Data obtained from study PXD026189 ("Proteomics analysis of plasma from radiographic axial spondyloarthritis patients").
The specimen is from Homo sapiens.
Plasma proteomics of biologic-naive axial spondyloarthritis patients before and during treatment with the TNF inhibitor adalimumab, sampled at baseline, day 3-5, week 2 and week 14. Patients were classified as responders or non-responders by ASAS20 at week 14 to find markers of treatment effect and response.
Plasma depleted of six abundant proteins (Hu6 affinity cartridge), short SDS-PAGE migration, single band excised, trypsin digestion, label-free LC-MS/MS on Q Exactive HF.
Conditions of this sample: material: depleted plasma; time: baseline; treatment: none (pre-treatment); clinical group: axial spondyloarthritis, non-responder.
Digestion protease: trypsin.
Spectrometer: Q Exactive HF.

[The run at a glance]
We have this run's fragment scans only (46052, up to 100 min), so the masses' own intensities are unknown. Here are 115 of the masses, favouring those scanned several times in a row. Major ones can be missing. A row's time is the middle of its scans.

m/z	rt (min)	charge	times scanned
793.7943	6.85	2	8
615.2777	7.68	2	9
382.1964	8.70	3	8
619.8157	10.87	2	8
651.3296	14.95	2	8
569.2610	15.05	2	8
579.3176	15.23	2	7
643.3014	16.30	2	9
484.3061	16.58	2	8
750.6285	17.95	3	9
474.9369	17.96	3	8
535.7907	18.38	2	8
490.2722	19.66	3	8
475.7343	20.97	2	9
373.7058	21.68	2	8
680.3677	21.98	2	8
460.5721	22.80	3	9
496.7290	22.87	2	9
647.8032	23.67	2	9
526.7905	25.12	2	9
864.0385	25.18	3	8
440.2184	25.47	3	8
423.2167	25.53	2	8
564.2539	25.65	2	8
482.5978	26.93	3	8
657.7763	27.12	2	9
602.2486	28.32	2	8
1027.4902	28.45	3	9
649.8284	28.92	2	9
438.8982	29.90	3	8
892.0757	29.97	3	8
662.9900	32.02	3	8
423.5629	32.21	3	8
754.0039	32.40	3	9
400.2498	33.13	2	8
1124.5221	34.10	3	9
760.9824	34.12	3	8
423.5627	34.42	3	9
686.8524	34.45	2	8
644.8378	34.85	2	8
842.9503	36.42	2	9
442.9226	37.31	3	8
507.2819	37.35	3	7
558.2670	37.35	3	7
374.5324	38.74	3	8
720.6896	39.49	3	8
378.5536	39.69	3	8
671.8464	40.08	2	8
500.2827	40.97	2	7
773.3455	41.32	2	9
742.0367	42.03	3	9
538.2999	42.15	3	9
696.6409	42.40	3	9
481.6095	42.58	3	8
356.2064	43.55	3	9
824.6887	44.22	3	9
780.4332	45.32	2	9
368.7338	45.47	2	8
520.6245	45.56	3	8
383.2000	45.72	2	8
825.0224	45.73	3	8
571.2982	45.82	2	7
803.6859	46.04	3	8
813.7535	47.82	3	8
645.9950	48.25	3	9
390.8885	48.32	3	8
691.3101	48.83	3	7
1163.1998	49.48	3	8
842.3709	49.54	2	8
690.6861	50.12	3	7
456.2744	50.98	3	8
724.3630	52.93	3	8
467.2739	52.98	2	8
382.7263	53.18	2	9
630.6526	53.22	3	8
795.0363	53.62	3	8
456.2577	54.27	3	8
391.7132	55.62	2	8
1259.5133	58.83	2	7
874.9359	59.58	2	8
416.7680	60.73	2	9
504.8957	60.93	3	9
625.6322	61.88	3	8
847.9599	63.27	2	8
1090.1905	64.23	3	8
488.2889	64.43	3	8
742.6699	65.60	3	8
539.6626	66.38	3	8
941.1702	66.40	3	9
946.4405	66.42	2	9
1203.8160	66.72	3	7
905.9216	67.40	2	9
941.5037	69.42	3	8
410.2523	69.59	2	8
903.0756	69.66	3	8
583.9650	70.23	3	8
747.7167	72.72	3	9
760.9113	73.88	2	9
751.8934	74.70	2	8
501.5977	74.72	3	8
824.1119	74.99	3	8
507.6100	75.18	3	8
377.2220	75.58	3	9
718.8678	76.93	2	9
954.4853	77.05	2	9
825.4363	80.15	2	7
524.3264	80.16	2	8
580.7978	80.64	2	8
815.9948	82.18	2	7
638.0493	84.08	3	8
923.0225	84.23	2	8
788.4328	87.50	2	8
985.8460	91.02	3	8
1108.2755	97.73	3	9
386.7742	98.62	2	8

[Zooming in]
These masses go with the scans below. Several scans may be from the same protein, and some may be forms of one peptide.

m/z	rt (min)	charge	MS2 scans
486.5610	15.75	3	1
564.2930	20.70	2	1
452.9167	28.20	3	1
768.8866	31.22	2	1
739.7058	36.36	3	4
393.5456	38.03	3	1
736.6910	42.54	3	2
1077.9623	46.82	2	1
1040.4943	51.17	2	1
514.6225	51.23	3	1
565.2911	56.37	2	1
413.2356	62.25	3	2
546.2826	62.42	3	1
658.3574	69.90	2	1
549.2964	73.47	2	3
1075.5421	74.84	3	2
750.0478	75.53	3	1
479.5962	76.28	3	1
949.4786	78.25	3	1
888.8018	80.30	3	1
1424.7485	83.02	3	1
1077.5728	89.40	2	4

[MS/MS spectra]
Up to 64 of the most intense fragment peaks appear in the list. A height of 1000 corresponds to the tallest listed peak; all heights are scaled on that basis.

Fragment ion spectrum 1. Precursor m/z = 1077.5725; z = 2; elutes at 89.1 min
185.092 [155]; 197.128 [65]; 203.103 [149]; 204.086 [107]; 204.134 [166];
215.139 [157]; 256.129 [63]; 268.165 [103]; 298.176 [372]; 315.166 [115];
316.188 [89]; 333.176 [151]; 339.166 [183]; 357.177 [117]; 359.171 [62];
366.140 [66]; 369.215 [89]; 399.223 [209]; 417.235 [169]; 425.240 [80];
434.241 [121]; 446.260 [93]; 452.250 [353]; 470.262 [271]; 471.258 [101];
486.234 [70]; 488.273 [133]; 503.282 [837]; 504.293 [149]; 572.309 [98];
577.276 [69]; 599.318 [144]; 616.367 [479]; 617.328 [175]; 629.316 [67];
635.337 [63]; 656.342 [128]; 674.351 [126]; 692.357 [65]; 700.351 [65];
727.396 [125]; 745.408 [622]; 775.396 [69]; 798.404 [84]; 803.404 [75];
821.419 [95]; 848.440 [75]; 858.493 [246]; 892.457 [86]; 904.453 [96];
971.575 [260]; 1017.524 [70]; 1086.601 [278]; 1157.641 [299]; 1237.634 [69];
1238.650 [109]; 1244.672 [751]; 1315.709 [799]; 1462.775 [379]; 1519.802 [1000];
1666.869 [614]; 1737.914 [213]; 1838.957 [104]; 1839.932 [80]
What it could be:
  TTLTAFGFASADLIEIGLEGK - 99%
From: Apolipoprotein B-100 (APOB, P04114)
Assignments: 185.092 b2-H2O, 197.128 internal TL-H2O, 203.103 b2, 204.134 y2, 215.139 internal TL, 298.176 b3-H2O, 315.166 y3-H2O, 316.188 b3, 333.176 y3, 357.177 internal GLEG, 399.223 b4-H2O, 417.235 b4, 446.260 y4, 470.262 b5-H2O, 488.273 b5, 503.282 y5, 616.367 y6, 617.328 b6-H2O, 635.337 b6, 674.351 b7-H2O, 692.357 b7, 727.396 y7-H2O, 745.408 y7, 821.419 b8-H2O, 858.493 y8, 892.457 b9-H2O, 971.575 y9, 1086.601 y10, 1157.641 y11, 1244.672 y12, 1315.709 y13, 1462.775 y14, 1519.802 y15, 1666.869 y16, 1737.914 y17, 1838.957 y18

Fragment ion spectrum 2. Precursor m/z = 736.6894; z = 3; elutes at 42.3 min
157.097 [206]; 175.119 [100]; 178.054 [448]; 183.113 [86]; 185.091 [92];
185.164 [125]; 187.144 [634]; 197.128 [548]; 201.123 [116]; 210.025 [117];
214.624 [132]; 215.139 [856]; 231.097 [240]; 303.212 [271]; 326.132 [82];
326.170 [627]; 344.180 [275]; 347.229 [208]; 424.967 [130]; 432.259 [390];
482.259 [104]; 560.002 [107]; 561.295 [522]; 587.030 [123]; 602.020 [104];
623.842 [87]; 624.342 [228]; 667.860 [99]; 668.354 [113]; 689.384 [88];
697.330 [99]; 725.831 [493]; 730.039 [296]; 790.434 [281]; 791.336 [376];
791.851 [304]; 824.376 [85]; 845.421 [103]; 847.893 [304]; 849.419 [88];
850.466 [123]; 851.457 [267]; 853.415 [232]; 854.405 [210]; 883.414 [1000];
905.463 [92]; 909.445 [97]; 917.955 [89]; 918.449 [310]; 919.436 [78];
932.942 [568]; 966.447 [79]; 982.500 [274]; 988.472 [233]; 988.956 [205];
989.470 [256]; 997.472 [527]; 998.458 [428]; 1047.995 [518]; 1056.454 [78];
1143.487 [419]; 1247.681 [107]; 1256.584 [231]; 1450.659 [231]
What it could be:
  ITEVALMGHLSC[Trioxidation]DTKEERK - 90%
From: Apolipoprotein B-100 (APOB, P04114)
Assignments: 183.113 internal LS-H2O, 187.144 a2, 197.128 b2-H2O, 201.123 internal LS, 215.139 b2, 231.097 internal TE, 303.212 y2, 326.170 b3-H2O, 344.180 b3, 432.259 y3, 561.295 y4, 689.384 y5, 697.330 y11^2, 725.831 y12^2, 790.434 y6, 824.376 b15^2, 847.893 y14^2, 883.414 y15^2, 905.463 y7, 932.942 y16^2, 988.472 y17-H2O^2, 988.956 y17-NH3^2, 997.472 y17^2, 1047.995 y18^2, 1056.454 y8, 1143.487 y9, 1256.584 y10, 1450.659 y12

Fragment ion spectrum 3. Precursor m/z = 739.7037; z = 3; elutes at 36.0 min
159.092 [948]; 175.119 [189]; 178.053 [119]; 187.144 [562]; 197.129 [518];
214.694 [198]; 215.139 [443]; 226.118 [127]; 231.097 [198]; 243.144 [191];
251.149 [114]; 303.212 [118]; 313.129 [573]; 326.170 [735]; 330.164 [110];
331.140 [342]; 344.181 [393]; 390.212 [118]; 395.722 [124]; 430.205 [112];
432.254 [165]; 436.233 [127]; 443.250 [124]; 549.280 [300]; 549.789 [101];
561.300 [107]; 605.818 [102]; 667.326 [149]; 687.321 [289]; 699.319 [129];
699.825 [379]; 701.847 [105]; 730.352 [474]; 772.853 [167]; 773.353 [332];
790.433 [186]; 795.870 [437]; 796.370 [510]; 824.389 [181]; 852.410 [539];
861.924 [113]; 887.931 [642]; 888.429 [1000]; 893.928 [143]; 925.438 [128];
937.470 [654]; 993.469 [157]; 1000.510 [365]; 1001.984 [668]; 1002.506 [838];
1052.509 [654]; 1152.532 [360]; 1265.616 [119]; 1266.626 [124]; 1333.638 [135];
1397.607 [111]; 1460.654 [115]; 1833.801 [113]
Against scan 2, the neutral mass is about 9.04 Da heavier. Shared peaks include scan 2's b2, b3, y2, y3, y4 and y6. Moved by the same mass, divided by the ion's charge: that scan's y9 to 1152.532, y10 to 1265.616, y11^2 to 701.847, y12^2 to 730.352, y14^2 to 852.410.
What it could be:
  ITEVALMGHLSC[Carbamidomethyl]DTKEERK - 99%
From: Apolipoprotein B-100 (APOB, P04114)
Assignments: 187.144 a2, 197.129 b2-H2O, 215.139 b2, 231.097 internal TE, 251.149 internal HL, 303.212 y2, 326.170 b3-H2O, 330.164 internal TEV, 344.181 b3, 395.722 y6^2, 432.254 y3, 443.250 b4, 561.300 y4, 701.847 y11^2, 730.352 y12^2, 790.433 y6, 795.870 y13^2, 796.370 y13^2 iso1, 852.410 y14^2, 887.931 y15^2, 888.429 y7-NH3, 937.470 y16^2, 993.469 y17-NH3^2, 1001.984 y17^2, 1052.509 y18^2, 1152.532 y9, 1265.616 y10, 1266.626 y10 iso1

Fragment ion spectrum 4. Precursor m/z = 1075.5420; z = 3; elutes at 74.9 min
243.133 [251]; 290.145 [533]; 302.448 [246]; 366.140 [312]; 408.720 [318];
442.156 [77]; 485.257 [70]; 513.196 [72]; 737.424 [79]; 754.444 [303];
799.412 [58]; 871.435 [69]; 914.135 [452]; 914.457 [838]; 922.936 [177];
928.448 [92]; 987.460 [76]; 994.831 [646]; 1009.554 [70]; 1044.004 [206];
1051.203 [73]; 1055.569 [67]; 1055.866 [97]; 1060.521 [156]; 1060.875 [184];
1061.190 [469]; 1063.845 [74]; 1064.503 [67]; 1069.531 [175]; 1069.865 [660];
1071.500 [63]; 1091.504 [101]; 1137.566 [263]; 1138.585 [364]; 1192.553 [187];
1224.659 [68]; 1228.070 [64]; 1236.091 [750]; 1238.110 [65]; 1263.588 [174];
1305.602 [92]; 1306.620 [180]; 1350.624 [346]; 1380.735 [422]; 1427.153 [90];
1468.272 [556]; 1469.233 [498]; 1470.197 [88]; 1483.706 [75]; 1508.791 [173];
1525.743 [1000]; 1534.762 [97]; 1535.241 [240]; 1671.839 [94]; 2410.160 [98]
What it could be:
  LELELRPTGEIEQYSVSATYELQREDR - 90%
From: Apolipoprotein B-100 (APOB, P04114)
Assignments: 243.133 b2, 290.145 y2, 408.720 y6^2, 485.257 b4, 737.424 b6-NH3, 754.444 b6, 799.412 y6-NH3, 871.435 b15-NH3^2, 922.936 y15^2, 928.448 y7-NH3, 987.460 y16^2, 994.831 y25^3, 1009.554 b9, 1044.004 y17^2, 1069.531 parent-H2O^3, 1069.865 parent-NH3^3, 1091.504 y8-NH3, 1192.553 y9-NH3, 1236.091 y21^2, 1263.588 y10-NH3, 1350.624 y11-NH3, 1380.735 b12, 1508.791 b13, 1525.743 b26^2, 1671.839 b14

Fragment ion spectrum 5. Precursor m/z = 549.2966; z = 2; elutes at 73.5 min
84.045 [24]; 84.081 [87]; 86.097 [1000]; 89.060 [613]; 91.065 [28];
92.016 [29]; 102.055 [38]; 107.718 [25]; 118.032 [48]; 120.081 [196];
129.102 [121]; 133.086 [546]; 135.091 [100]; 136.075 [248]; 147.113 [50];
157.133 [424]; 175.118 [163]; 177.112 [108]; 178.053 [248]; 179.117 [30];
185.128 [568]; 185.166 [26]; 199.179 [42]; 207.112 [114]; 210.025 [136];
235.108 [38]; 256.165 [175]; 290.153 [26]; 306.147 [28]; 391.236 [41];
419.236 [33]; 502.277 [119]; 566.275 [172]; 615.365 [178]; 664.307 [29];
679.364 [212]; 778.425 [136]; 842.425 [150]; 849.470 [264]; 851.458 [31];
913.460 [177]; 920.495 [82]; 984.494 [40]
What it could be:
  LAAYLM[Oxidation]LMR - 70%
  LAAYLMLM[Oxidation]R - 25%
Localization is not certain.
From: Apolipoprotein B-100 (APOB, P04114)
Assignments (top candidate): 86.097 immonium L/I, 136.075 immonium Y, 157.133 a2, 175.118 y1, 185.128 b2, 207.112 internal AY-CO, 235.108 internal AY, 256.165 b3, 306.147 internal AAY, 502.277 y4-CH4SO, 566.275 y4, 615.365 y5-CH4SO, 679.364 y5, 778.425 y6-CH4SO, 842.425 y6, 913.460 y7, 920.495 y8-CH4SO, 984.494 y8

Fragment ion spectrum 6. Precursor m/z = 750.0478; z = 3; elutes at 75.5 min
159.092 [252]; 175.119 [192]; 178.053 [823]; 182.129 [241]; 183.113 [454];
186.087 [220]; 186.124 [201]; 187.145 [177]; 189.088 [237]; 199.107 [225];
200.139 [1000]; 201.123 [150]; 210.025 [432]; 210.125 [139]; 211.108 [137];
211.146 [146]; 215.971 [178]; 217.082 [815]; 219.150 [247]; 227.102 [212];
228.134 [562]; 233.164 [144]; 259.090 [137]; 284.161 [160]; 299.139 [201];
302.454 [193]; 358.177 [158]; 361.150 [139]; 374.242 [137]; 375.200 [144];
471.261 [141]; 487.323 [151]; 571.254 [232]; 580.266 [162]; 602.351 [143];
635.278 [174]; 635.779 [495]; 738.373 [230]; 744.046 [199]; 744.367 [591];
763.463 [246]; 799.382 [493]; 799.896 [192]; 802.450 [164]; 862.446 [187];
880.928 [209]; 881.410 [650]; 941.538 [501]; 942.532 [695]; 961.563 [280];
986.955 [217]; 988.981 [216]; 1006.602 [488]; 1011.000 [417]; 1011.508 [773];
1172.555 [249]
What it could be:
  QVFLYPEKDEPTYILNIK + a potassium ion in place of a proton (+37.956 Da) (site open) - 40%
  other - 60%
From: Apolipoprotein B-100 (APOB, P04114), if the peptide is right
Assignments: 200.139 a2, 210.125 b2-H2O, 211.108 b2-NH3, 228.134 b2, 358.177 b3-NH3, 374.242 y3, 375.200 b3, 471.261 b4-NH3, 487.323 y4, 571.254 b9-NH3^2, 635.278 b10-H2O^2, 635.779 b10-NH3^2, 744.046 parent-H2O^3, 744.367 parent-NH3^3, 763.463 y6, 799.382 y13^2, 880.928 y14^2, 881.410 b14^2, 961.563 y8, 1011.000 y16^2, 1011.508 y16^2 iso1

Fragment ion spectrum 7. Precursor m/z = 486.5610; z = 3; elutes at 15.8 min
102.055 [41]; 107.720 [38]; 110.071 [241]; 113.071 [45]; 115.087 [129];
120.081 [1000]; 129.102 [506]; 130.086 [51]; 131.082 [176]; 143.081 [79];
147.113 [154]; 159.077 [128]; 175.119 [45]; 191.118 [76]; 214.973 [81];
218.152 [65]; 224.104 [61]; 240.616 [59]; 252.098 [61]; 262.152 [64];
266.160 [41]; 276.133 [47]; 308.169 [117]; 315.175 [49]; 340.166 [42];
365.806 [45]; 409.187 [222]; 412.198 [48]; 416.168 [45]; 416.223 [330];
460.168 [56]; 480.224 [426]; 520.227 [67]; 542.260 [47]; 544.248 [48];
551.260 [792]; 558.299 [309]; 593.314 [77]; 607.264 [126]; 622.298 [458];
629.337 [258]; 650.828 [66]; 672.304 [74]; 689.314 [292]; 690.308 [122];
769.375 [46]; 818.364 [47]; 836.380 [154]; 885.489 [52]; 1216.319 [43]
What it could be:
  TKNSEEFAAAM[Oxidation]SR - 99%
From: Apolipoprotein B-100 (APOB, P04114)
Assignments: 102.055 immonium E, 115.087 internal AA-CO, 120.081 immonium F, 143.081 internal AA, 175.119 y1, 240.616 y4^2, 262.152 y2, 276.133 y5^2, 409.187 y3, 416.223 y4-CH4SO, 460.168 internal NSEE, 480.224 y4, 542.260 b5-H2O, 551.260 y5, 558.299 y6-CH4SO, 622.298 y6, 689.314 b6, 769.375 y7, 818.364 b7-H2O, 836.380 b7

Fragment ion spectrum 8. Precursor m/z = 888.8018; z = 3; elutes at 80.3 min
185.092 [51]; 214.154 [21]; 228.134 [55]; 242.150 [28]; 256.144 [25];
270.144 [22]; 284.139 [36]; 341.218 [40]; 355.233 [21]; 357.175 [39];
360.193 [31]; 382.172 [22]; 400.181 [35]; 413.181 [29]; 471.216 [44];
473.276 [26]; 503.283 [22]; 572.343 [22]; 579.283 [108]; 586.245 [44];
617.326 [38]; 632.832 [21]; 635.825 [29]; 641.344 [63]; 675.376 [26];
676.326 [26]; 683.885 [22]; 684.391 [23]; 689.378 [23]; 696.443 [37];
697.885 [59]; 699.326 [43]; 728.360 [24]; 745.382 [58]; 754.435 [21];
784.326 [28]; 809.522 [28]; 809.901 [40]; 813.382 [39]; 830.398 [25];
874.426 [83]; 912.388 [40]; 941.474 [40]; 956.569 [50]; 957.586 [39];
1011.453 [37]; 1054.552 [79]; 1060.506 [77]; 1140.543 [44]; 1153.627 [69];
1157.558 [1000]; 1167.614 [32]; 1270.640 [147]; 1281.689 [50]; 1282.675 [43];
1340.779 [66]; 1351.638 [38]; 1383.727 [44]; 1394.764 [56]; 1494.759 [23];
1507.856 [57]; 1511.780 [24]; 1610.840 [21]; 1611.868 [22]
What it could be:
  SPSQADINKIVQILPWEQNEQVK - 99%
From: Apolipoprotein B-100 (APOB, P04114)
Assignments: 185.092 b2, 214.154 internal QI-CO, 228.134 internal IN, 242.150 internal QI, 256.144 internal PW-CO, 284.139 internal PW, 341.218 internal IVQ, 355.233 internal QIL, 357.175 internal EQV, 382.172 b4-H2O, 400.181 b4, 413.181 internal PWE, 471.216 b5, 503.283 y4, 579.283 y9^2, 586.245 b6, 617.326 y5, 632.832 b12-NH3^2, 635.825 y10^2, 641.344 b12^2, 689.378 b13-NH3^2, 697.885 b13^2, 699.326 b7, 728.360 y6-NH3, 745.382 y6, 754.435 b14^2, 784.326 internal PWEQNE, 813.382 b8, 874.426 y7, 941.474 b9, 1054.552 b10, 1060.506 y8, 1140.543 y9-NH3, 1153.627 b11, 1157.558 y9, 1270.640 y10, 1281.689 b12, 1383.727 y11, 1394.764 b13, 1494.759 y12-NH3, 1507.856 b14, 1511.780 y12, 1610.840 y13

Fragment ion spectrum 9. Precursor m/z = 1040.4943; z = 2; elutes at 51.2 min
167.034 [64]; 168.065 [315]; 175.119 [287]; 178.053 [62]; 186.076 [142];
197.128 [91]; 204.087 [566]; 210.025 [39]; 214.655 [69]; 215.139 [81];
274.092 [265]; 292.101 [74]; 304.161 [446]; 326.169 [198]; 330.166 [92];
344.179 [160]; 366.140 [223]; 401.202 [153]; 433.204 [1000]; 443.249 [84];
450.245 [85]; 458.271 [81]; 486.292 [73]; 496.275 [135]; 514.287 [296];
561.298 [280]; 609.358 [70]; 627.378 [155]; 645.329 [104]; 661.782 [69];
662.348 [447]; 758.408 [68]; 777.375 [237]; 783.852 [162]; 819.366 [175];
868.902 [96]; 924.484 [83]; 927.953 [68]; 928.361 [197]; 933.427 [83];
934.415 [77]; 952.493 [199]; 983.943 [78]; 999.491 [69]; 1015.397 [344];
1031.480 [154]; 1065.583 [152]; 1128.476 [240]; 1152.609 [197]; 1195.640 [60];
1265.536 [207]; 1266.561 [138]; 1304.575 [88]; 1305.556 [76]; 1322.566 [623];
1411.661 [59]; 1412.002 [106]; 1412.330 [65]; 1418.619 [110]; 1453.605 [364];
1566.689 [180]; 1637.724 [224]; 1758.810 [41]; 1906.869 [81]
Against scan 2, the neutral mass is about 128.07 Da lighter. Shared peaks include that scan's b2 and b3. Moved by the same mass: scan 2's y5 to 561.298 (y4 here), y6 to 662.348 (y5 here), y7 to 777.375 (y6 here), y8 to 928.361 (y7 here), y9 to 1015.397 (y8 here).
What it could be:
  ITEVALMGHLSC[Trioxidation]DTKEER - 90%
From: Apolipoprotein B-100 (APOB, P04114)
Assignments: 175.119 y1, 197.128 b2-H2O, 215.139 b2, 304.161 y2, 326.169 b3-H2O, 330.166 internal TEV, 344.179 b3, 401.202 internal TEVA, 433.204 y3, 443.249 b4, 486.292 a5, 496.275 b5-H2O, 514.287 b5, 561.298 y4, 609.358 b6-H2O, 627.378 b6, 645.329 y5-NH3, 661.782 y11^2, 662.348 y5, 758.408 b7, 777.375 y6, 783.852 y13^2, 819.366 y14^2, 868.902 y15^2, 928.361 y7, 933.427 y16^2, 952.493 b9, 983.943 y17^2, 1015.397 y8, 1031.480 parent-H2O^2, 1065.583 b10, 1128.476 y9, 1152.609 b11, 1265.536 y10, 1305.556 y11-NH3, 1322.566 y11, 1418.619 b13, 1453.605 y12, 1566.689 y13, 1637.724 y14, 1758.810 b16-H2O

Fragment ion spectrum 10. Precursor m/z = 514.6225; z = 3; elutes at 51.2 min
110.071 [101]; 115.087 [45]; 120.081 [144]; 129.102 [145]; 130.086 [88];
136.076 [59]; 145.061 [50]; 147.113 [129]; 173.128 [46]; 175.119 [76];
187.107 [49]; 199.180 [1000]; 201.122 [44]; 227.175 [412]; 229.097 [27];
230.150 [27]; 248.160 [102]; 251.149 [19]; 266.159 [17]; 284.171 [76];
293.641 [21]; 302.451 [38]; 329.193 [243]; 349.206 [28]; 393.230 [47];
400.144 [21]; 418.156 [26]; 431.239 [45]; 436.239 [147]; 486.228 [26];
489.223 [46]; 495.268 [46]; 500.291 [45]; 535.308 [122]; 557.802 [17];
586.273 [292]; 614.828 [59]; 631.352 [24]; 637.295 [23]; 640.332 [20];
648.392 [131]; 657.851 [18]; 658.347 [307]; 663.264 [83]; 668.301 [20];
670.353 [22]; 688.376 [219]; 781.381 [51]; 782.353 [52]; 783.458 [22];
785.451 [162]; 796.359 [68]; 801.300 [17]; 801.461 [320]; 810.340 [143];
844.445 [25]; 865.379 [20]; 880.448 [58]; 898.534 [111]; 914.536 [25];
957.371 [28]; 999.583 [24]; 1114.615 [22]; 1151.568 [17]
What it could be:
  LLSGGN[Deamidated]TLHLVSTTK - 99%
From: Apolipoprotein B-100 (APOB, P04114)
Assignments: 110.071 immonium H, 129.102 y1-H2O, 130.086 y1-NH3, 145.061 internal SG, 147.113 y1, 173.128 internal LS-CO, 187.107 internal VS, 199.180 a2, 201.122 internal LS, 227.175 b2, 230.150 y2-H2O, 248.160 y2, 251.149 internal LH, 349.206 y3, 393.230 y7^2, 436.239 y4, 495.268 b10-H2O^2, 500.291 y9^2, 535.308 y5, 557.802 y10^2, 614.828 y12^2, 648.392 y6, 658.347 y13^2, 785.451 y7, 898.534 y8, 999.583 y9, 1114.615 y10

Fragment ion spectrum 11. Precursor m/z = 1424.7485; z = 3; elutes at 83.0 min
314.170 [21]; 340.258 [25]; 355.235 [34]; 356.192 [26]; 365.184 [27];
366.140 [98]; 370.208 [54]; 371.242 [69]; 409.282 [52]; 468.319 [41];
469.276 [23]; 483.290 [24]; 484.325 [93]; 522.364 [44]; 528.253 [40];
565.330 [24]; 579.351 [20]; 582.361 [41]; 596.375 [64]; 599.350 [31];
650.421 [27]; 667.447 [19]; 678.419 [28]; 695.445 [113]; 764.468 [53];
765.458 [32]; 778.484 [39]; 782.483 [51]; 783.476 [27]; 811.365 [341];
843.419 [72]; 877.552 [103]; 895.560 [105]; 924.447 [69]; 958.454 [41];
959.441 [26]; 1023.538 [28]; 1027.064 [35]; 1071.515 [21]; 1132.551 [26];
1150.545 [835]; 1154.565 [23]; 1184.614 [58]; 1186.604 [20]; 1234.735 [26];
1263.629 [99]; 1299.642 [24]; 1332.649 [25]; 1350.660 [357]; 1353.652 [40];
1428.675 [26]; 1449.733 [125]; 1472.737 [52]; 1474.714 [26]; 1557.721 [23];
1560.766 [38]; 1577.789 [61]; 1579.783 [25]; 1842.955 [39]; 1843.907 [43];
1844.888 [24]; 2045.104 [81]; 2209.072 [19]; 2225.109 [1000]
What it could be:
  LLLQQVSLPEVPGEYSM[Oxidation]SVTGEGC[Carbamidomethyl]VYLQTSLKYNILPK with an M+2 precursor - 30%
  LLLQQVSLPEVP[Oxidation]GEYSMSVTGEGC[Carbamidomethyl]VYLQTSLKYNILPK with an M+2 precursor - 20%
  LLLQQVSLPEVPGEYSMSVTGEGC[Carbamidomethyl]VYLQTSLKYNILP[Oxidation]K with an M+2 precursor - 5%
  other - 45%
Localization is not certain.
From: Alpha-2-macroglobulin (A2M, Q7SIH1, Bos taurus), a common contaminant, if the peptide is right
Assignments (top candidate): 340.258 b3, 468.319 b4, 579.351 b5-NH3, 596.375 b5, 667.447 a6, 678.419 b6-NH3, 695.445 b6, 764.468 b7-H2O, 765.458 b7-NH3, 782.483 b7, 877.552 b8-H2O, 895.560 b8, 1843.907 b33^2

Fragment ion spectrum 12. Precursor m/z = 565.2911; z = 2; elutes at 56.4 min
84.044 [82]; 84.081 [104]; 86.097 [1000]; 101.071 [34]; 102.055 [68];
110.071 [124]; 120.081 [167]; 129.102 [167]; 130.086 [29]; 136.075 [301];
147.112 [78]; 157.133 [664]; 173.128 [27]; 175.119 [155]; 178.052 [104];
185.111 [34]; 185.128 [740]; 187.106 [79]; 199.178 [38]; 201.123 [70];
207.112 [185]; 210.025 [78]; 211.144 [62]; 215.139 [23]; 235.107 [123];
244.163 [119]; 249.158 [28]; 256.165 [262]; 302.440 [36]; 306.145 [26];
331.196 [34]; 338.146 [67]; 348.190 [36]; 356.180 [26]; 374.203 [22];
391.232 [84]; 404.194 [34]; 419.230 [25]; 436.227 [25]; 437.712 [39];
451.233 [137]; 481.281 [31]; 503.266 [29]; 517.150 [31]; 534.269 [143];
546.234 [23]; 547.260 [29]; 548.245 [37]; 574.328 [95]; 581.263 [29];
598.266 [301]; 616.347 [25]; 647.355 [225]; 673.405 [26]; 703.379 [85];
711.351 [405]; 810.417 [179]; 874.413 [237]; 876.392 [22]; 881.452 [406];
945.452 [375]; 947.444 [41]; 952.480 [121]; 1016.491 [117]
What it could be:
  LAAYLM[Oxidation]LM[Dioxidation]R - 90%
From: Apolipoprotein B-100 (APOB, P04114)
Assignments: 86.097 immonium L/I, 136.075 immonium Y, 157.133 a2, 175.119 y1, 185.128 b2, 207.112 internal AY-CO, 235.107 internal AY, 256.165 b3, 306.145 internal AAY, 338.146 y2, 348.190 internal AYL, 356.180 y5^2, 391.232 a4, 419.230 b4, 437.712 y6^2, 451.233 y3, 534.269 y4-CH4SO, 598.266 y4, 647.355 y5-CH4SO, 711.351 y5, 810.417 y6-CH4SO, 874.413 y6, 881.452 y7-CH4SO, 945.452 y7, 1016.491 y8

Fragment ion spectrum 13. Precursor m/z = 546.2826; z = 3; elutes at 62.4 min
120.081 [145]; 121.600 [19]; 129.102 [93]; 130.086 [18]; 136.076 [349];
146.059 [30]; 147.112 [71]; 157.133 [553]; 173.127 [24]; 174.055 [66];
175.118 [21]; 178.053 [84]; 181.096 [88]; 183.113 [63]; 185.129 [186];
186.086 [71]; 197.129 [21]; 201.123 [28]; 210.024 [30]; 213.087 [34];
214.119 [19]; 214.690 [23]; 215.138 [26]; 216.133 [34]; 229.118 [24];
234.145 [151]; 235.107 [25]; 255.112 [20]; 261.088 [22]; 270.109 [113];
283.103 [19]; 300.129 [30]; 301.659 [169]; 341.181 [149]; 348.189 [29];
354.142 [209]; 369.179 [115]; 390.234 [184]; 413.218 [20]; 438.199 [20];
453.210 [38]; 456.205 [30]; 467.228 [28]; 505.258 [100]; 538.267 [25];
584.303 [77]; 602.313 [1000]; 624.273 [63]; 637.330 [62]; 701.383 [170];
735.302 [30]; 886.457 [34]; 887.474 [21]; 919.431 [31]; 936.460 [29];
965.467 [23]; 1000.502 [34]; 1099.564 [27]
What it could be:
  ALYW[Trp->Kynurenin]VNGQVPDGVSK - 90%
From: Apolipoprotein B-100 (APOB, P04114)
Assignments: 129.102 y1-H2O, 130.086 y1-NH3, 136.076 immonium Y, 147.112 y1, 157.133 a2, 185.129 b2, 186.086 internal GQ, 197.129 internal VP, 213.087 internal PD, 214.119 internal VN, 216.133 y2-H2O, 234.145 y2, 270.109 internal PDG, 300.129 internal NGQ, 301.659 y6^2, 348.189 b3, 354.142 internal YW[Trp->Kynurenin], 369.179 internal VPDG, 390.234 y4, 453.210 internal YW[Trp->Kynurenin]V, 456.205 internal PDGVS, 467.228 internal LYW[Trp->Kynurenin], 505.258 y5, 538.267 b4, 584.303 y6-H2O, 602.313 y6, 637.330 b5, 701.383 y7, 886.457 y9, 919.431 b8-NH3, 936.460 b8, 1000.502 y10, 1099.564 y11

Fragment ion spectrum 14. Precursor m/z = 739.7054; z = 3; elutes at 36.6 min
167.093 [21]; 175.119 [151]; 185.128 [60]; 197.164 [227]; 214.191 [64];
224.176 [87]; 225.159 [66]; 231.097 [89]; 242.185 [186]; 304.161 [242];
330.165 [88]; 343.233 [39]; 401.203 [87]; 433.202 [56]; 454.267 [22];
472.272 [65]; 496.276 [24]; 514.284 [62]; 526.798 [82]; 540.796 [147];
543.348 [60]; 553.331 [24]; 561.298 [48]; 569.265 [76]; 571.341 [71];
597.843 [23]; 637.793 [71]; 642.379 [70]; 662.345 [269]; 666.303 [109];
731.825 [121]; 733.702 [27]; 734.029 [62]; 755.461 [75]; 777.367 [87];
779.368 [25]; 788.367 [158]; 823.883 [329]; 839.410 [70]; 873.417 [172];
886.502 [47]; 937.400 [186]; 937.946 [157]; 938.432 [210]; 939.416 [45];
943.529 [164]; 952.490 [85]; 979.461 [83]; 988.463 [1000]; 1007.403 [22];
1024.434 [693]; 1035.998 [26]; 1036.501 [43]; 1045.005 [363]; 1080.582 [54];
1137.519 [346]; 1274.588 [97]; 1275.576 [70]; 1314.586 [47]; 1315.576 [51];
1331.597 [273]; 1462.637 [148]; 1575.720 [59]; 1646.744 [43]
Compared with scan 9, this peptide measures about 137.12 Da heavier. The peaks in common include scan 9's y1, y2, y3, y4, y5 and y6.
What it could be:
  KITEVALMGHLSC[Carbamidomethyl]DTKEER - 99%
From: Apolipoprotein B-100 (APOB, P04114)
Assignments: 175.119 y1, 185.128 internal AL, 214.191 a2, 224.176 b2-H2O, 225.159 b2-NH3, 231.097 internal TE, 242.185 b2, 304.161 y2, 330.165 internal TEV, 343.233 b3, 401.203 internal TEVA, 433.202 y3, 454.267 b4-H2O, 472.272 b4, 540.796 b10^2, 543.348 a5, 553.331 b5-H2O, 561.298 y4, 569.265 y9^2, 571.341 b5, 637.793 y10^2, 642.379 b6, 662.345 y5, 666.303 y11^2, 731.825 y12^2, 733.702 parent-H2O^3, 734.029 parent-NH3^3, 755.461 b7, 777.367 y6, 779.368 y13-H2O^2, 788.367 y13^2, 823.883 y14^2, 873.417 y15^2, 886.502 b8, 937.400 y7, 937.946 y16^2, 943.529 b9, 979.461 y17-H2O^2, 988.463 y17^2, 1007.403 y8-NH3, 1024.434 y8, 1035.998 y18-H2O^2, 1036.501 y18-NH3^2, 1045.005 y18^2, 1080.582 b10, 1137.519 y9, 1274.588 y10, 1314.586 y11-NH3, 1331.597 y11, 1462.637 y12, 1575.720 y13, 1646.744 y14

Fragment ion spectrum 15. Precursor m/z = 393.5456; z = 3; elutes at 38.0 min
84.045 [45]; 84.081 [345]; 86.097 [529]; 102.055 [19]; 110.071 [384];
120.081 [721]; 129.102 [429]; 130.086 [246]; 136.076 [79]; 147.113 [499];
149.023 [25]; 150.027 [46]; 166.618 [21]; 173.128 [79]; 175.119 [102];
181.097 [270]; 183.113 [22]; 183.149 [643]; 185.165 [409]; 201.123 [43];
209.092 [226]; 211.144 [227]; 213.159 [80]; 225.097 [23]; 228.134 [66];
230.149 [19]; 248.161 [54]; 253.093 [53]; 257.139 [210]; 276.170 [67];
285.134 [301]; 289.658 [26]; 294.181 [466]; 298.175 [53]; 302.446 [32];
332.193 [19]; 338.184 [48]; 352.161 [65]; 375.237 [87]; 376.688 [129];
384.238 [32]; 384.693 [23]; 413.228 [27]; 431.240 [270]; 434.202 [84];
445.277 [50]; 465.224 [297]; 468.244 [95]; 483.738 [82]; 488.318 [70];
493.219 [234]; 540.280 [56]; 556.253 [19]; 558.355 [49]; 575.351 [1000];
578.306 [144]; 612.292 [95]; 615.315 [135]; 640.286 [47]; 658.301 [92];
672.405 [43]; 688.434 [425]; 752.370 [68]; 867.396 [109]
What it could be:
  VLVDHFGYTK - 99%
From: Apolipoprotein B-100 (APOB, P04114)
Assignments: 84.081 immonium K-NH3, 86.097 immonium L/I, 110.071 immonium H, 120.081 immonium F, 129.102 y1-H2O, 130.086 y1-NH3, 136.076 immonium Y, 147.113 y1, 185.165 a2, 213.159 b2, 230.149 y2-H2O, 248.161 y2, 352.161 internal VDH, 376.688 y6^2, 434.202 y7^2, 468.244 y4, 483.738 y8^2, 540.280 y9^2, 615.315 y5, 752.370 y6, 867.396 y7

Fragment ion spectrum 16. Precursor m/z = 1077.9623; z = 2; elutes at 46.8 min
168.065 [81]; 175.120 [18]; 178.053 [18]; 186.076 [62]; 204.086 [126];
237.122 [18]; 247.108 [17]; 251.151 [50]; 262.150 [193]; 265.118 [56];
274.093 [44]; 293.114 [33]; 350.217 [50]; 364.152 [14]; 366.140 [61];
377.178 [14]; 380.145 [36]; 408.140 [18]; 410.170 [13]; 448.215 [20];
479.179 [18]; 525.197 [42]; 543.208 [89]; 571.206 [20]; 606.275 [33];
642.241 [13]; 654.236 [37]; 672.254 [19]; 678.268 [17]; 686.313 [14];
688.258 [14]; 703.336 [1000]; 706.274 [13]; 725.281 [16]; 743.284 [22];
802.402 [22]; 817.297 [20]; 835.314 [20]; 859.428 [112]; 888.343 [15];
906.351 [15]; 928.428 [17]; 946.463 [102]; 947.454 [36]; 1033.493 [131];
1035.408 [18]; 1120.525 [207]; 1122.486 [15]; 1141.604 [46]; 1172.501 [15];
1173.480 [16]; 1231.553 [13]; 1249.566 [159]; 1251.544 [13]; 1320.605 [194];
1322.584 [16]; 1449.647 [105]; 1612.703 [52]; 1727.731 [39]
What it could be:
  YTYN[Deamidated]YEAESSSGVPGTADSR - 99%
From: Apolipoprotein B-100 (APOB, P04114)
Assignments: 175.120 y1, 237.122 a2, 247.108 b2-H2O, 262.150 y2, 265.118 b2, 293.114 internal YE, 364.152 internal YEA, 377.178 y3, 380.145 internal TYN[Deamidated], 408.140 internal N[Deamidated]YE, 410.170 b3-H2O, 448.215 y4, 479.179 internal N[Deamidated]YEA, 525.197 b4-H2O, 543.208 b4, 571.206 internal YN[Deamidated]YE, 606.275 y6, 686.313 y7-NH3, 688.258 b5-H2O, 703.336 y7, 706.274 b5, 802.402 y8, 817.297 b6-H2O, 835.314 b6, 859.428 y9, 888.343 b7-H2O, 906.351 b7, 946.463 y10, 1033.493 y11, 1035.408 b8, 1120.525 y12, 1231.553 y13-H2O, 1249.566 y13, 1320.605 y14, 1449.647 y15, 1612.703 y16, 1727.731 y17

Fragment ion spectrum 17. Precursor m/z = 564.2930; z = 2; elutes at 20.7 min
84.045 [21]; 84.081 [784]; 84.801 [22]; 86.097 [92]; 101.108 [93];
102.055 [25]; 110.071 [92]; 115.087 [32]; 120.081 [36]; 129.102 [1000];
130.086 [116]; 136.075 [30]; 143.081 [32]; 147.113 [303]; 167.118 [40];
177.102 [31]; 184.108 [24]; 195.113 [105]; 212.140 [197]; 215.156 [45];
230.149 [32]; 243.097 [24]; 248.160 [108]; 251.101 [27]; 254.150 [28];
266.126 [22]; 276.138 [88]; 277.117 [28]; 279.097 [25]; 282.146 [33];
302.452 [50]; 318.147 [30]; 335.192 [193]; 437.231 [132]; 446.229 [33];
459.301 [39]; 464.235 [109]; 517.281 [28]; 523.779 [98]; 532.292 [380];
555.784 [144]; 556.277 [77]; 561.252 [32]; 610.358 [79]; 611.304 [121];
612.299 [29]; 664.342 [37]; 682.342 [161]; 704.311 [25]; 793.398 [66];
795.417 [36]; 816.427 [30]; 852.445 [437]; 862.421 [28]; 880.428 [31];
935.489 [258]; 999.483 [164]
What it could be:
  KM[Oxidation]GLAFESTK - 99%
From: Apolipoprotein B-100 (APOB, P04114)
Assignments: 84.045 immonium E-H2O, 84.081 immonium K-NH3, 86.097 immonium L/I, 101.108 a1, 102.055 immonium E, 120.081 immonium F, 129.102 y1-H2O, 130.086 y1-NH3, 147.113 y1, 212.140 b2-CH4SO, 230.149 y2-H2O, 248.160 y2, 276.138 b2, 318.147 internal M[Oxidation]GL, 335.192 y3, 446.229 y4-H2O, 464.235 y4, 517.281 b5, 532.292 parent-CH4SO^2, 555.784 parent-NH3^2, 611.304 y5, 664.342 b6, 682.342 y6, 793.398 b7, 795.417 y7, 816.427 b8-CH4SO, 852.445 y8, 862.421 b8-H2O, 880.428 b8, 935.489 y9-CH4SO, 999.483 y9

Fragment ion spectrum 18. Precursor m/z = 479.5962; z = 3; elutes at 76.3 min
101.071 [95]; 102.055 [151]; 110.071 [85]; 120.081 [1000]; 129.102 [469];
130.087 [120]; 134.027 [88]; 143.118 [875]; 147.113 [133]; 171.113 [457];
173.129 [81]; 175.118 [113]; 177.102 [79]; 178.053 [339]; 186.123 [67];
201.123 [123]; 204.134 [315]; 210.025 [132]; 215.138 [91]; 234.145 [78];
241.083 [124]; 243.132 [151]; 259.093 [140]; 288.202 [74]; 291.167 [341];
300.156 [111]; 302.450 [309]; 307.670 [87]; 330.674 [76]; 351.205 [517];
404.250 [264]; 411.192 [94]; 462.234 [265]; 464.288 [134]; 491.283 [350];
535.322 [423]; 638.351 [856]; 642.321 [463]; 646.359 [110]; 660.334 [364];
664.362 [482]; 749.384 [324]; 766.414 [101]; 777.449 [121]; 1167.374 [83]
What it could be:
  KGFEPTLEALFGK - 99%
From: Apolipoprotein B-100 (APOB, P04114)
Assignments: 102.055 immonium E, 120.081 immonium F, 129.102 y1-H2O, 130.087 y1-NH3, 147.113 y1, 186.123 b2, 204.134 y2, 215.138 internal TL, 243.132 internal LE, 330.674 b6^2, 351.205 y3, 462.234 b4, 464.288 y4, 535.322 y5, 642.321 b6-H2O, 646.359 y6-H2O, 660.334 b6, 664.362 y6, 777.449 y7

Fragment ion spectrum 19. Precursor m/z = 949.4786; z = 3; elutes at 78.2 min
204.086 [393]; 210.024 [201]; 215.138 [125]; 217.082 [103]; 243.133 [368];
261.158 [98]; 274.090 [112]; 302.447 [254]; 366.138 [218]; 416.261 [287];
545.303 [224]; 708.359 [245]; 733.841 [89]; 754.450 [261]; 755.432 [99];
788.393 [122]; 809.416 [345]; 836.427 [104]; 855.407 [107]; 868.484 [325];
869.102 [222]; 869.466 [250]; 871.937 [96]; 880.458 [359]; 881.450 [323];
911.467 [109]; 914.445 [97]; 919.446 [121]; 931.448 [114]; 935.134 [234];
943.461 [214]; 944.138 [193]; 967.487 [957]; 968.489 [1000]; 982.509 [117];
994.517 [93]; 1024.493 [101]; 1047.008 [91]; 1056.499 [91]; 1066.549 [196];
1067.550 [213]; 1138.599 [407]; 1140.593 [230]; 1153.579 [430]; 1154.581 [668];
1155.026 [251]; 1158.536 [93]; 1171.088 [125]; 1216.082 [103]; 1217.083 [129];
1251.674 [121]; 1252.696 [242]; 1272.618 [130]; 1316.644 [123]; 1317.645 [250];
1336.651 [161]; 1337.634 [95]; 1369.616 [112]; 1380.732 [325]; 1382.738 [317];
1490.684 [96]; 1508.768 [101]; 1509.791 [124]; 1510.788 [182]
What it could be: unknown

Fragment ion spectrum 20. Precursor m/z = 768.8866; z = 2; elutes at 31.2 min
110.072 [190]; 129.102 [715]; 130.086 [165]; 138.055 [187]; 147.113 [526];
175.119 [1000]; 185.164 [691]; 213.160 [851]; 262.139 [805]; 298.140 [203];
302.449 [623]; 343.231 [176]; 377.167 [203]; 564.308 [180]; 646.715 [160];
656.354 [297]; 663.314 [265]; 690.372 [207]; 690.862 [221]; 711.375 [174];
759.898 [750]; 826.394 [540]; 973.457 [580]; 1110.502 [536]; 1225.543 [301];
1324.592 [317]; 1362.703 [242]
Against scan 15, this peptide measures about 358.14 Da heavier. The peaks in common include that scan's b2 and y1. Moved by the same mass: that scan's y4 to 826.394 (y7 here), y5 to 973.457 (y8 here), y6 to 1110.502 (y9 here), y7 to 1225.543 (y10 here).
What it could be:
  VLVDHFGYTKDDK - 99%
From: Apolipoprotein B-100 (APOB, P04114)
Assignments: 110.072 immonium H, 129.102 y1-H2O, 130.086 y1-NH3, 147.113 y1, 185.164 a2, 213.160 b2, 262.139 y2, 377.167 y3, 564.308 b5, 711.375 b6, 759.898 parent-H2O^2, 826.394 y7, 973.457 y8, 1110.502 y9, 1225.543 y10, 1324.592 y11

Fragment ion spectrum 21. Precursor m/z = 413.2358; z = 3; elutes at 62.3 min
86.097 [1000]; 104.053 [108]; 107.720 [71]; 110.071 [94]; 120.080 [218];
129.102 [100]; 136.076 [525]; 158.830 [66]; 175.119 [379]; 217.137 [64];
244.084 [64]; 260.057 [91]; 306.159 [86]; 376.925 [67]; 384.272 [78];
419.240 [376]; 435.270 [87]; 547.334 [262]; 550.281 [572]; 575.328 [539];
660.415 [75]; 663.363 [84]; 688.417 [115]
What it could be:
  RLAAYLMLMR - 99%
From: Apolipoprotein B-100 (APOB, P04114)
Assignments: 86.097 immonium L/I, 104.053 immonium M, 136.076 immonium Y, 175.119 y1, 306.159 y2, 419.240 y3, 547.334 a5, 550.281 y4, 575.328 b5, 660.415 a6, 663.363 y5, 688.417 b6

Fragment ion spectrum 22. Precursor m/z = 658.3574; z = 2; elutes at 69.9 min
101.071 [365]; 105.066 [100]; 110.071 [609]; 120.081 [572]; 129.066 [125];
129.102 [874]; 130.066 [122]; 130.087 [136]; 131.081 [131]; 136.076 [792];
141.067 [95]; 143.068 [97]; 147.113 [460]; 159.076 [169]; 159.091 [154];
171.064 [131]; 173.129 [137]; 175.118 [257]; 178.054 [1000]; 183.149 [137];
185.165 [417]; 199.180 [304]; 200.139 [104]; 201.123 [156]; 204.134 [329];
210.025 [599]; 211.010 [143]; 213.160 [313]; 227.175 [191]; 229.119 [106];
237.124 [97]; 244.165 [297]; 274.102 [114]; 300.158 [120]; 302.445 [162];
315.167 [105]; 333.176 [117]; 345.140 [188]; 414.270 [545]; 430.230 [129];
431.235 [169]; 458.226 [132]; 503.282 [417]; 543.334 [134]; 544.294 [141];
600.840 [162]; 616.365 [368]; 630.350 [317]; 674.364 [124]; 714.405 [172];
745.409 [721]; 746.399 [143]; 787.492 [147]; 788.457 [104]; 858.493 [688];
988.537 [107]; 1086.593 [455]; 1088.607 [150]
Relative to scan 1, the neutral mass is about 838.43 Da lighter. Shared peaks include that scan's y2, y3, y5, y6, y7, y8 and y10.
What it could be:
  ASADLIEIGLEGK - 99%
From: Apolipoprotein B-100 (APOB, P04114)
Assignments: 129.102 y1-H2O, 130.087 y1-NH3, 131.081 a2, 141.067 b2-H2O, 147.113 y1, 159.076 b2, 204.134 y2, 274.102 internal SAD, 300.158 internal ADL, 315.167 y3-H2O, 333.176 y3, 345.140 b4, 430.230 a5, 458.226 b5, 503.282 y5, 616.365 y6, 745.409 y7, 858.493 y8, 1086.593 y10

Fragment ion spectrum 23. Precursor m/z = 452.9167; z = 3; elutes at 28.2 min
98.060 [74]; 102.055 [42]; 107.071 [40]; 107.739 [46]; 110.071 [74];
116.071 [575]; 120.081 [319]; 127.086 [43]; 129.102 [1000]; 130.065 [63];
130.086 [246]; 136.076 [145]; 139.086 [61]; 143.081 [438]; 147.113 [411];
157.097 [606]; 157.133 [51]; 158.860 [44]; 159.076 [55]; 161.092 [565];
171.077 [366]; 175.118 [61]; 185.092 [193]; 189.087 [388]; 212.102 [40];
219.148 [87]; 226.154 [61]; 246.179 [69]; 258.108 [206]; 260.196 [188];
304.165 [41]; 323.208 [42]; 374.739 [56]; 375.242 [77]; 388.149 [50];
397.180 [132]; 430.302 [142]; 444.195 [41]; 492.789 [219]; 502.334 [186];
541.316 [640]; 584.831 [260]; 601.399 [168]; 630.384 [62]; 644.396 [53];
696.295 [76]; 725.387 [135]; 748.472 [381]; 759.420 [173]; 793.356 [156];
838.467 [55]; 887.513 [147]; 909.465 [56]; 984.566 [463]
What it could be:
  STSPPKQ[Deamidated]AEAVLK - 99%
From: Apolipoprotein B-100 (APOB, P04114)
Assignments: 102.055 immonium E, 129.102 y1-H2O, 130.086 y1-NH3, 147.113 y1, 157.097 internal SP-CO, 161.092 a2, 171.077 b2-H2O, 185.092 internal SP, 189.087 b2, 226.154 internal PK, 258.108 b3-H2O, 260.196 y2, 323.208 internal PPK, 430.302 y4, 492.789 y9^2, 541.316 y10^2, 584.831 y11^2, 630.384 y6, 759.420 y7, 887.513 y8, 984.566 y9

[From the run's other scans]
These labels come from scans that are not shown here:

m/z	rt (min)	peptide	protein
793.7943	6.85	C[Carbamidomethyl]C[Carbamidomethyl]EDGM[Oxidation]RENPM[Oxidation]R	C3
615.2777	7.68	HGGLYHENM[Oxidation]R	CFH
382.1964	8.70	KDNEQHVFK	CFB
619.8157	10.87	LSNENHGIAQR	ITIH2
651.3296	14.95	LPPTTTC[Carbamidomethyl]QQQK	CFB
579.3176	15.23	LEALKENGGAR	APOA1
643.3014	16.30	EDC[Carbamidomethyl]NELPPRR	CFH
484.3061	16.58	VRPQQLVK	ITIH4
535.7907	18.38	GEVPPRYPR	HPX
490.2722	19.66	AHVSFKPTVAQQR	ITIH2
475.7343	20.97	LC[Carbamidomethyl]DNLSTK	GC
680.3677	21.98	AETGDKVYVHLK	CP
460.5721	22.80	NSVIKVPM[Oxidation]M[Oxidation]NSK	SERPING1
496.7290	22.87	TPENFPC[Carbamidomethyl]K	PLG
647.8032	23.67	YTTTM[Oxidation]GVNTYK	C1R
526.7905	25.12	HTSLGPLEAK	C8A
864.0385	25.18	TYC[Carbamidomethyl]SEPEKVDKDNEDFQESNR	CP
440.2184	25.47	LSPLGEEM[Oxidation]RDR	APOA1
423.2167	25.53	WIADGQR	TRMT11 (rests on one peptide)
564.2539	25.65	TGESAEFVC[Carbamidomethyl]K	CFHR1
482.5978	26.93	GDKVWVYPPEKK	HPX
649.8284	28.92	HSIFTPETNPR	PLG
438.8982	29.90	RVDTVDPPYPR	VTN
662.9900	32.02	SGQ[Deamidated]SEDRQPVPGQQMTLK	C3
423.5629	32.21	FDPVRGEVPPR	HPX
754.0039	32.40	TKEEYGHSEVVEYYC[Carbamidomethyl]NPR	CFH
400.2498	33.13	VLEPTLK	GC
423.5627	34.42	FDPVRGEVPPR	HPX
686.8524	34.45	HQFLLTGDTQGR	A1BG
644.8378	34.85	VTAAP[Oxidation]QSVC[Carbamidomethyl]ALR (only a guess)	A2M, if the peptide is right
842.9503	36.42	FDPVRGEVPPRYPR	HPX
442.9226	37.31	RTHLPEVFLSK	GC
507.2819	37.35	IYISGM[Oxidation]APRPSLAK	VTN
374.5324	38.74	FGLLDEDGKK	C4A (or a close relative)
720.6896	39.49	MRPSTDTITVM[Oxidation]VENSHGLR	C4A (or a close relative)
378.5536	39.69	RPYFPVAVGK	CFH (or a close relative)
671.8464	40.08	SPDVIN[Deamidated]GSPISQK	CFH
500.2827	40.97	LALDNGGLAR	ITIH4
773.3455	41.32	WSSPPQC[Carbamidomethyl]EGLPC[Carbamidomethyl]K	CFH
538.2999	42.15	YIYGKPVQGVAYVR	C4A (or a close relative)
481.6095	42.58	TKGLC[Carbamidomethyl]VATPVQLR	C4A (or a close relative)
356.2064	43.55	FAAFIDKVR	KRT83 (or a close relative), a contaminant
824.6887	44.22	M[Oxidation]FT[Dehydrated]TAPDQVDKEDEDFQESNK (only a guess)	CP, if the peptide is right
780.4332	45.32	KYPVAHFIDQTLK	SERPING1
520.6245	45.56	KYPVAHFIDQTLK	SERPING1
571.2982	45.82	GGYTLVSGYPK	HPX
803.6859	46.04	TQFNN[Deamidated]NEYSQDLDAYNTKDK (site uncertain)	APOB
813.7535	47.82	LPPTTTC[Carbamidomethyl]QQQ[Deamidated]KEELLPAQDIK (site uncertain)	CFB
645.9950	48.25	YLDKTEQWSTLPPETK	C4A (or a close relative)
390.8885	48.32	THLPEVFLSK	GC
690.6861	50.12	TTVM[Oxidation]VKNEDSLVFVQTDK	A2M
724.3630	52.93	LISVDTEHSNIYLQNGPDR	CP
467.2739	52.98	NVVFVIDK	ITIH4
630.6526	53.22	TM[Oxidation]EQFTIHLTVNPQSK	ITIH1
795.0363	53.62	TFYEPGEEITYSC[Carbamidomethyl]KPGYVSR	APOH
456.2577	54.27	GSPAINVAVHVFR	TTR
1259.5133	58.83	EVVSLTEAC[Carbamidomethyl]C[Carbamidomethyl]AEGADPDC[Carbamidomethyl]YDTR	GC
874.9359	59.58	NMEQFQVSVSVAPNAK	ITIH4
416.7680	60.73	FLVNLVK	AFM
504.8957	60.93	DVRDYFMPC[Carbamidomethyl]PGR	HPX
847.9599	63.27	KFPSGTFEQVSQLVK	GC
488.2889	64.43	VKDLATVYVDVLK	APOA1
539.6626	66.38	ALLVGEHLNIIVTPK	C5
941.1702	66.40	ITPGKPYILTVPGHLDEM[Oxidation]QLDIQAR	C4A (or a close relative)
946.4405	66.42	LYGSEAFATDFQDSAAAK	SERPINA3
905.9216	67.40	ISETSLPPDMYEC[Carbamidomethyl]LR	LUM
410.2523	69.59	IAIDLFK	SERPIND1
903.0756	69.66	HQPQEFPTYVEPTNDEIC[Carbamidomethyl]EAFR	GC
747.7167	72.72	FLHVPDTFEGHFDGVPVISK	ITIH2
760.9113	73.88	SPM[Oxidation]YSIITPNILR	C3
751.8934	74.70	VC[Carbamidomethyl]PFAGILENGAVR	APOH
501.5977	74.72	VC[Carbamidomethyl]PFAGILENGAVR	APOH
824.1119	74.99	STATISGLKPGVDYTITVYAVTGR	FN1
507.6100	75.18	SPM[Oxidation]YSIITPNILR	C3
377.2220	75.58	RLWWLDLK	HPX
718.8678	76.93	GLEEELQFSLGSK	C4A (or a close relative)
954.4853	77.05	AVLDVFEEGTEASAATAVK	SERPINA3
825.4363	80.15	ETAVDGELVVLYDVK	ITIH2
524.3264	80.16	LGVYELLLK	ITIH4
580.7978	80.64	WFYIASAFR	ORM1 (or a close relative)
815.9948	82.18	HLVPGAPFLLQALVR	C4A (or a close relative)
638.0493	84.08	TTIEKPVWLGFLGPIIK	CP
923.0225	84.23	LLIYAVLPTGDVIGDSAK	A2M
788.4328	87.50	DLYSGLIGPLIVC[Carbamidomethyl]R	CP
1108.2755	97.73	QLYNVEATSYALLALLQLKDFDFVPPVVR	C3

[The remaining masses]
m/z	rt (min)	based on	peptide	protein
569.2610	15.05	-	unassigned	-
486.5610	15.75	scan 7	TKNSEEFAAAM[Oxidation]SR	APOB
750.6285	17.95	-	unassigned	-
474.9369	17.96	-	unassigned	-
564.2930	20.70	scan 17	KM[Oxidation]GLAFESTK	APOB
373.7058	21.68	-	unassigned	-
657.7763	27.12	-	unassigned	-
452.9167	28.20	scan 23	STSPPKQ[Deamidated]AEAVLK	APOB
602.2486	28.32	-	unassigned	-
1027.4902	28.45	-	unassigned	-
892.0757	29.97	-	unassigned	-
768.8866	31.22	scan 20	VLVDHFGYTKDDK	APOB
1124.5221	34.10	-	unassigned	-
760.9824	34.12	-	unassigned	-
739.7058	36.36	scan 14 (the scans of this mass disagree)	KITEVALMGHLSC[Carbamidomethyl]DTKEER	APOB
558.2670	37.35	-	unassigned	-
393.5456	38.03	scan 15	VLVDHFGYTK	APOB
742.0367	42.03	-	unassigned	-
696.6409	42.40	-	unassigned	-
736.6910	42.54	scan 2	ITEVALMGHLSC[Trioxidation]DTKEERK	APOB
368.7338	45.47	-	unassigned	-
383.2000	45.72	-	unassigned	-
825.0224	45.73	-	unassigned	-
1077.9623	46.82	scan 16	YTYN[Deamidated]YEAESSSGVPGTADSR	APOB
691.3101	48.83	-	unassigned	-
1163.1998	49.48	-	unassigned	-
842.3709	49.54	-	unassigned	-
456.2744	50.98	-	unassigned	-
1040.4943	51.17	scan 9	ITEVALMGHLSC[Trioxidation]DTKEER	APOB
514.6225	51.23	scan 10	LLSGGN[Deamidated]TLHLVSTTK	APOB
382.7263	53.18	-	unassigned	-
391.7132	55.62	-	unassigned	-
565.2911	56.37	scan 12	LAAYLM[Oxidation]LM[Dioxidation]R	APOB
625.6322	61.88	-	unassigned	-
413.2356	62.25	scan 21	RLAAYLMLMR	APOB
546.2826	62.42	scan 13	ALYW[Trp->Kynurenin]VNGQVPDGVSK	APOB
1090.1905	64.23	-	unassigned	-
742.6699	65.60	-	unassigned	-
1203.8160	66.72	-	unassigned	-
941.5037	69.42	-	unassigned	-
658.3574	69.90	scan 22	ASADLIEIGLEGK	APOB
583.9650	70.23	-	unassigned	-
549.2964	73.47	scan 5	LAAYLM[Oxidation]LMR (site uncertain)	APOB
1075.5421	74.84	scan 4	LELELRPTGEIEQYSVSATYELQREDR	APOB
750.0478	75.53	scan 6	QVFLYPEKDEPTYILNIK plus a potassium ion in place of a proton (+37.956 Da), site not determined (only a guess)	APOB, if the peptide is right
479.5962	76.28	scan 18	KGFEPTLEALFGK	APOB
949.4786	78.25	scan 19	unassigned	-
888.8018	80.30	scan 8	SPSQADINKIVQILPWEQNEQVK	APOB
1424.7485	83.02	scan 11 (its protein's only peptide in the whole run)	LLLQQVSLPEVPGEYSM[Oxidation]SVTGEGC[Carbamidomethyl]VYLQTSLKYNILPK with an M+2 precursor (only a guess)	A2M of Bos taurus, a contaminant, if the peptide is right (rests on one peptide)
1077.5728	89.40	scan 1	TTLTAFGFASADLIEIGLEGK	APOB
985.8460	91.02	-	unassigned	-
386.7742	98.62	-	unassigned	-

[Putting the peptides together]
- Scans 1, 2, 3, 4, 5, 7, 8, 9, 10, 12, 13, 14, 15, 16, 17, 18, 20, 21, 22 and 23: 18 peptides of Apolipoprotein B-100 (APOB, P04114). These scans cover residues 52-71, 116-128, 305-327, 558-590, 675-707, 718-745, 935-949, 1001-1027 and 1100-1119 of its 4563 residues. Scan 6 may belong here too.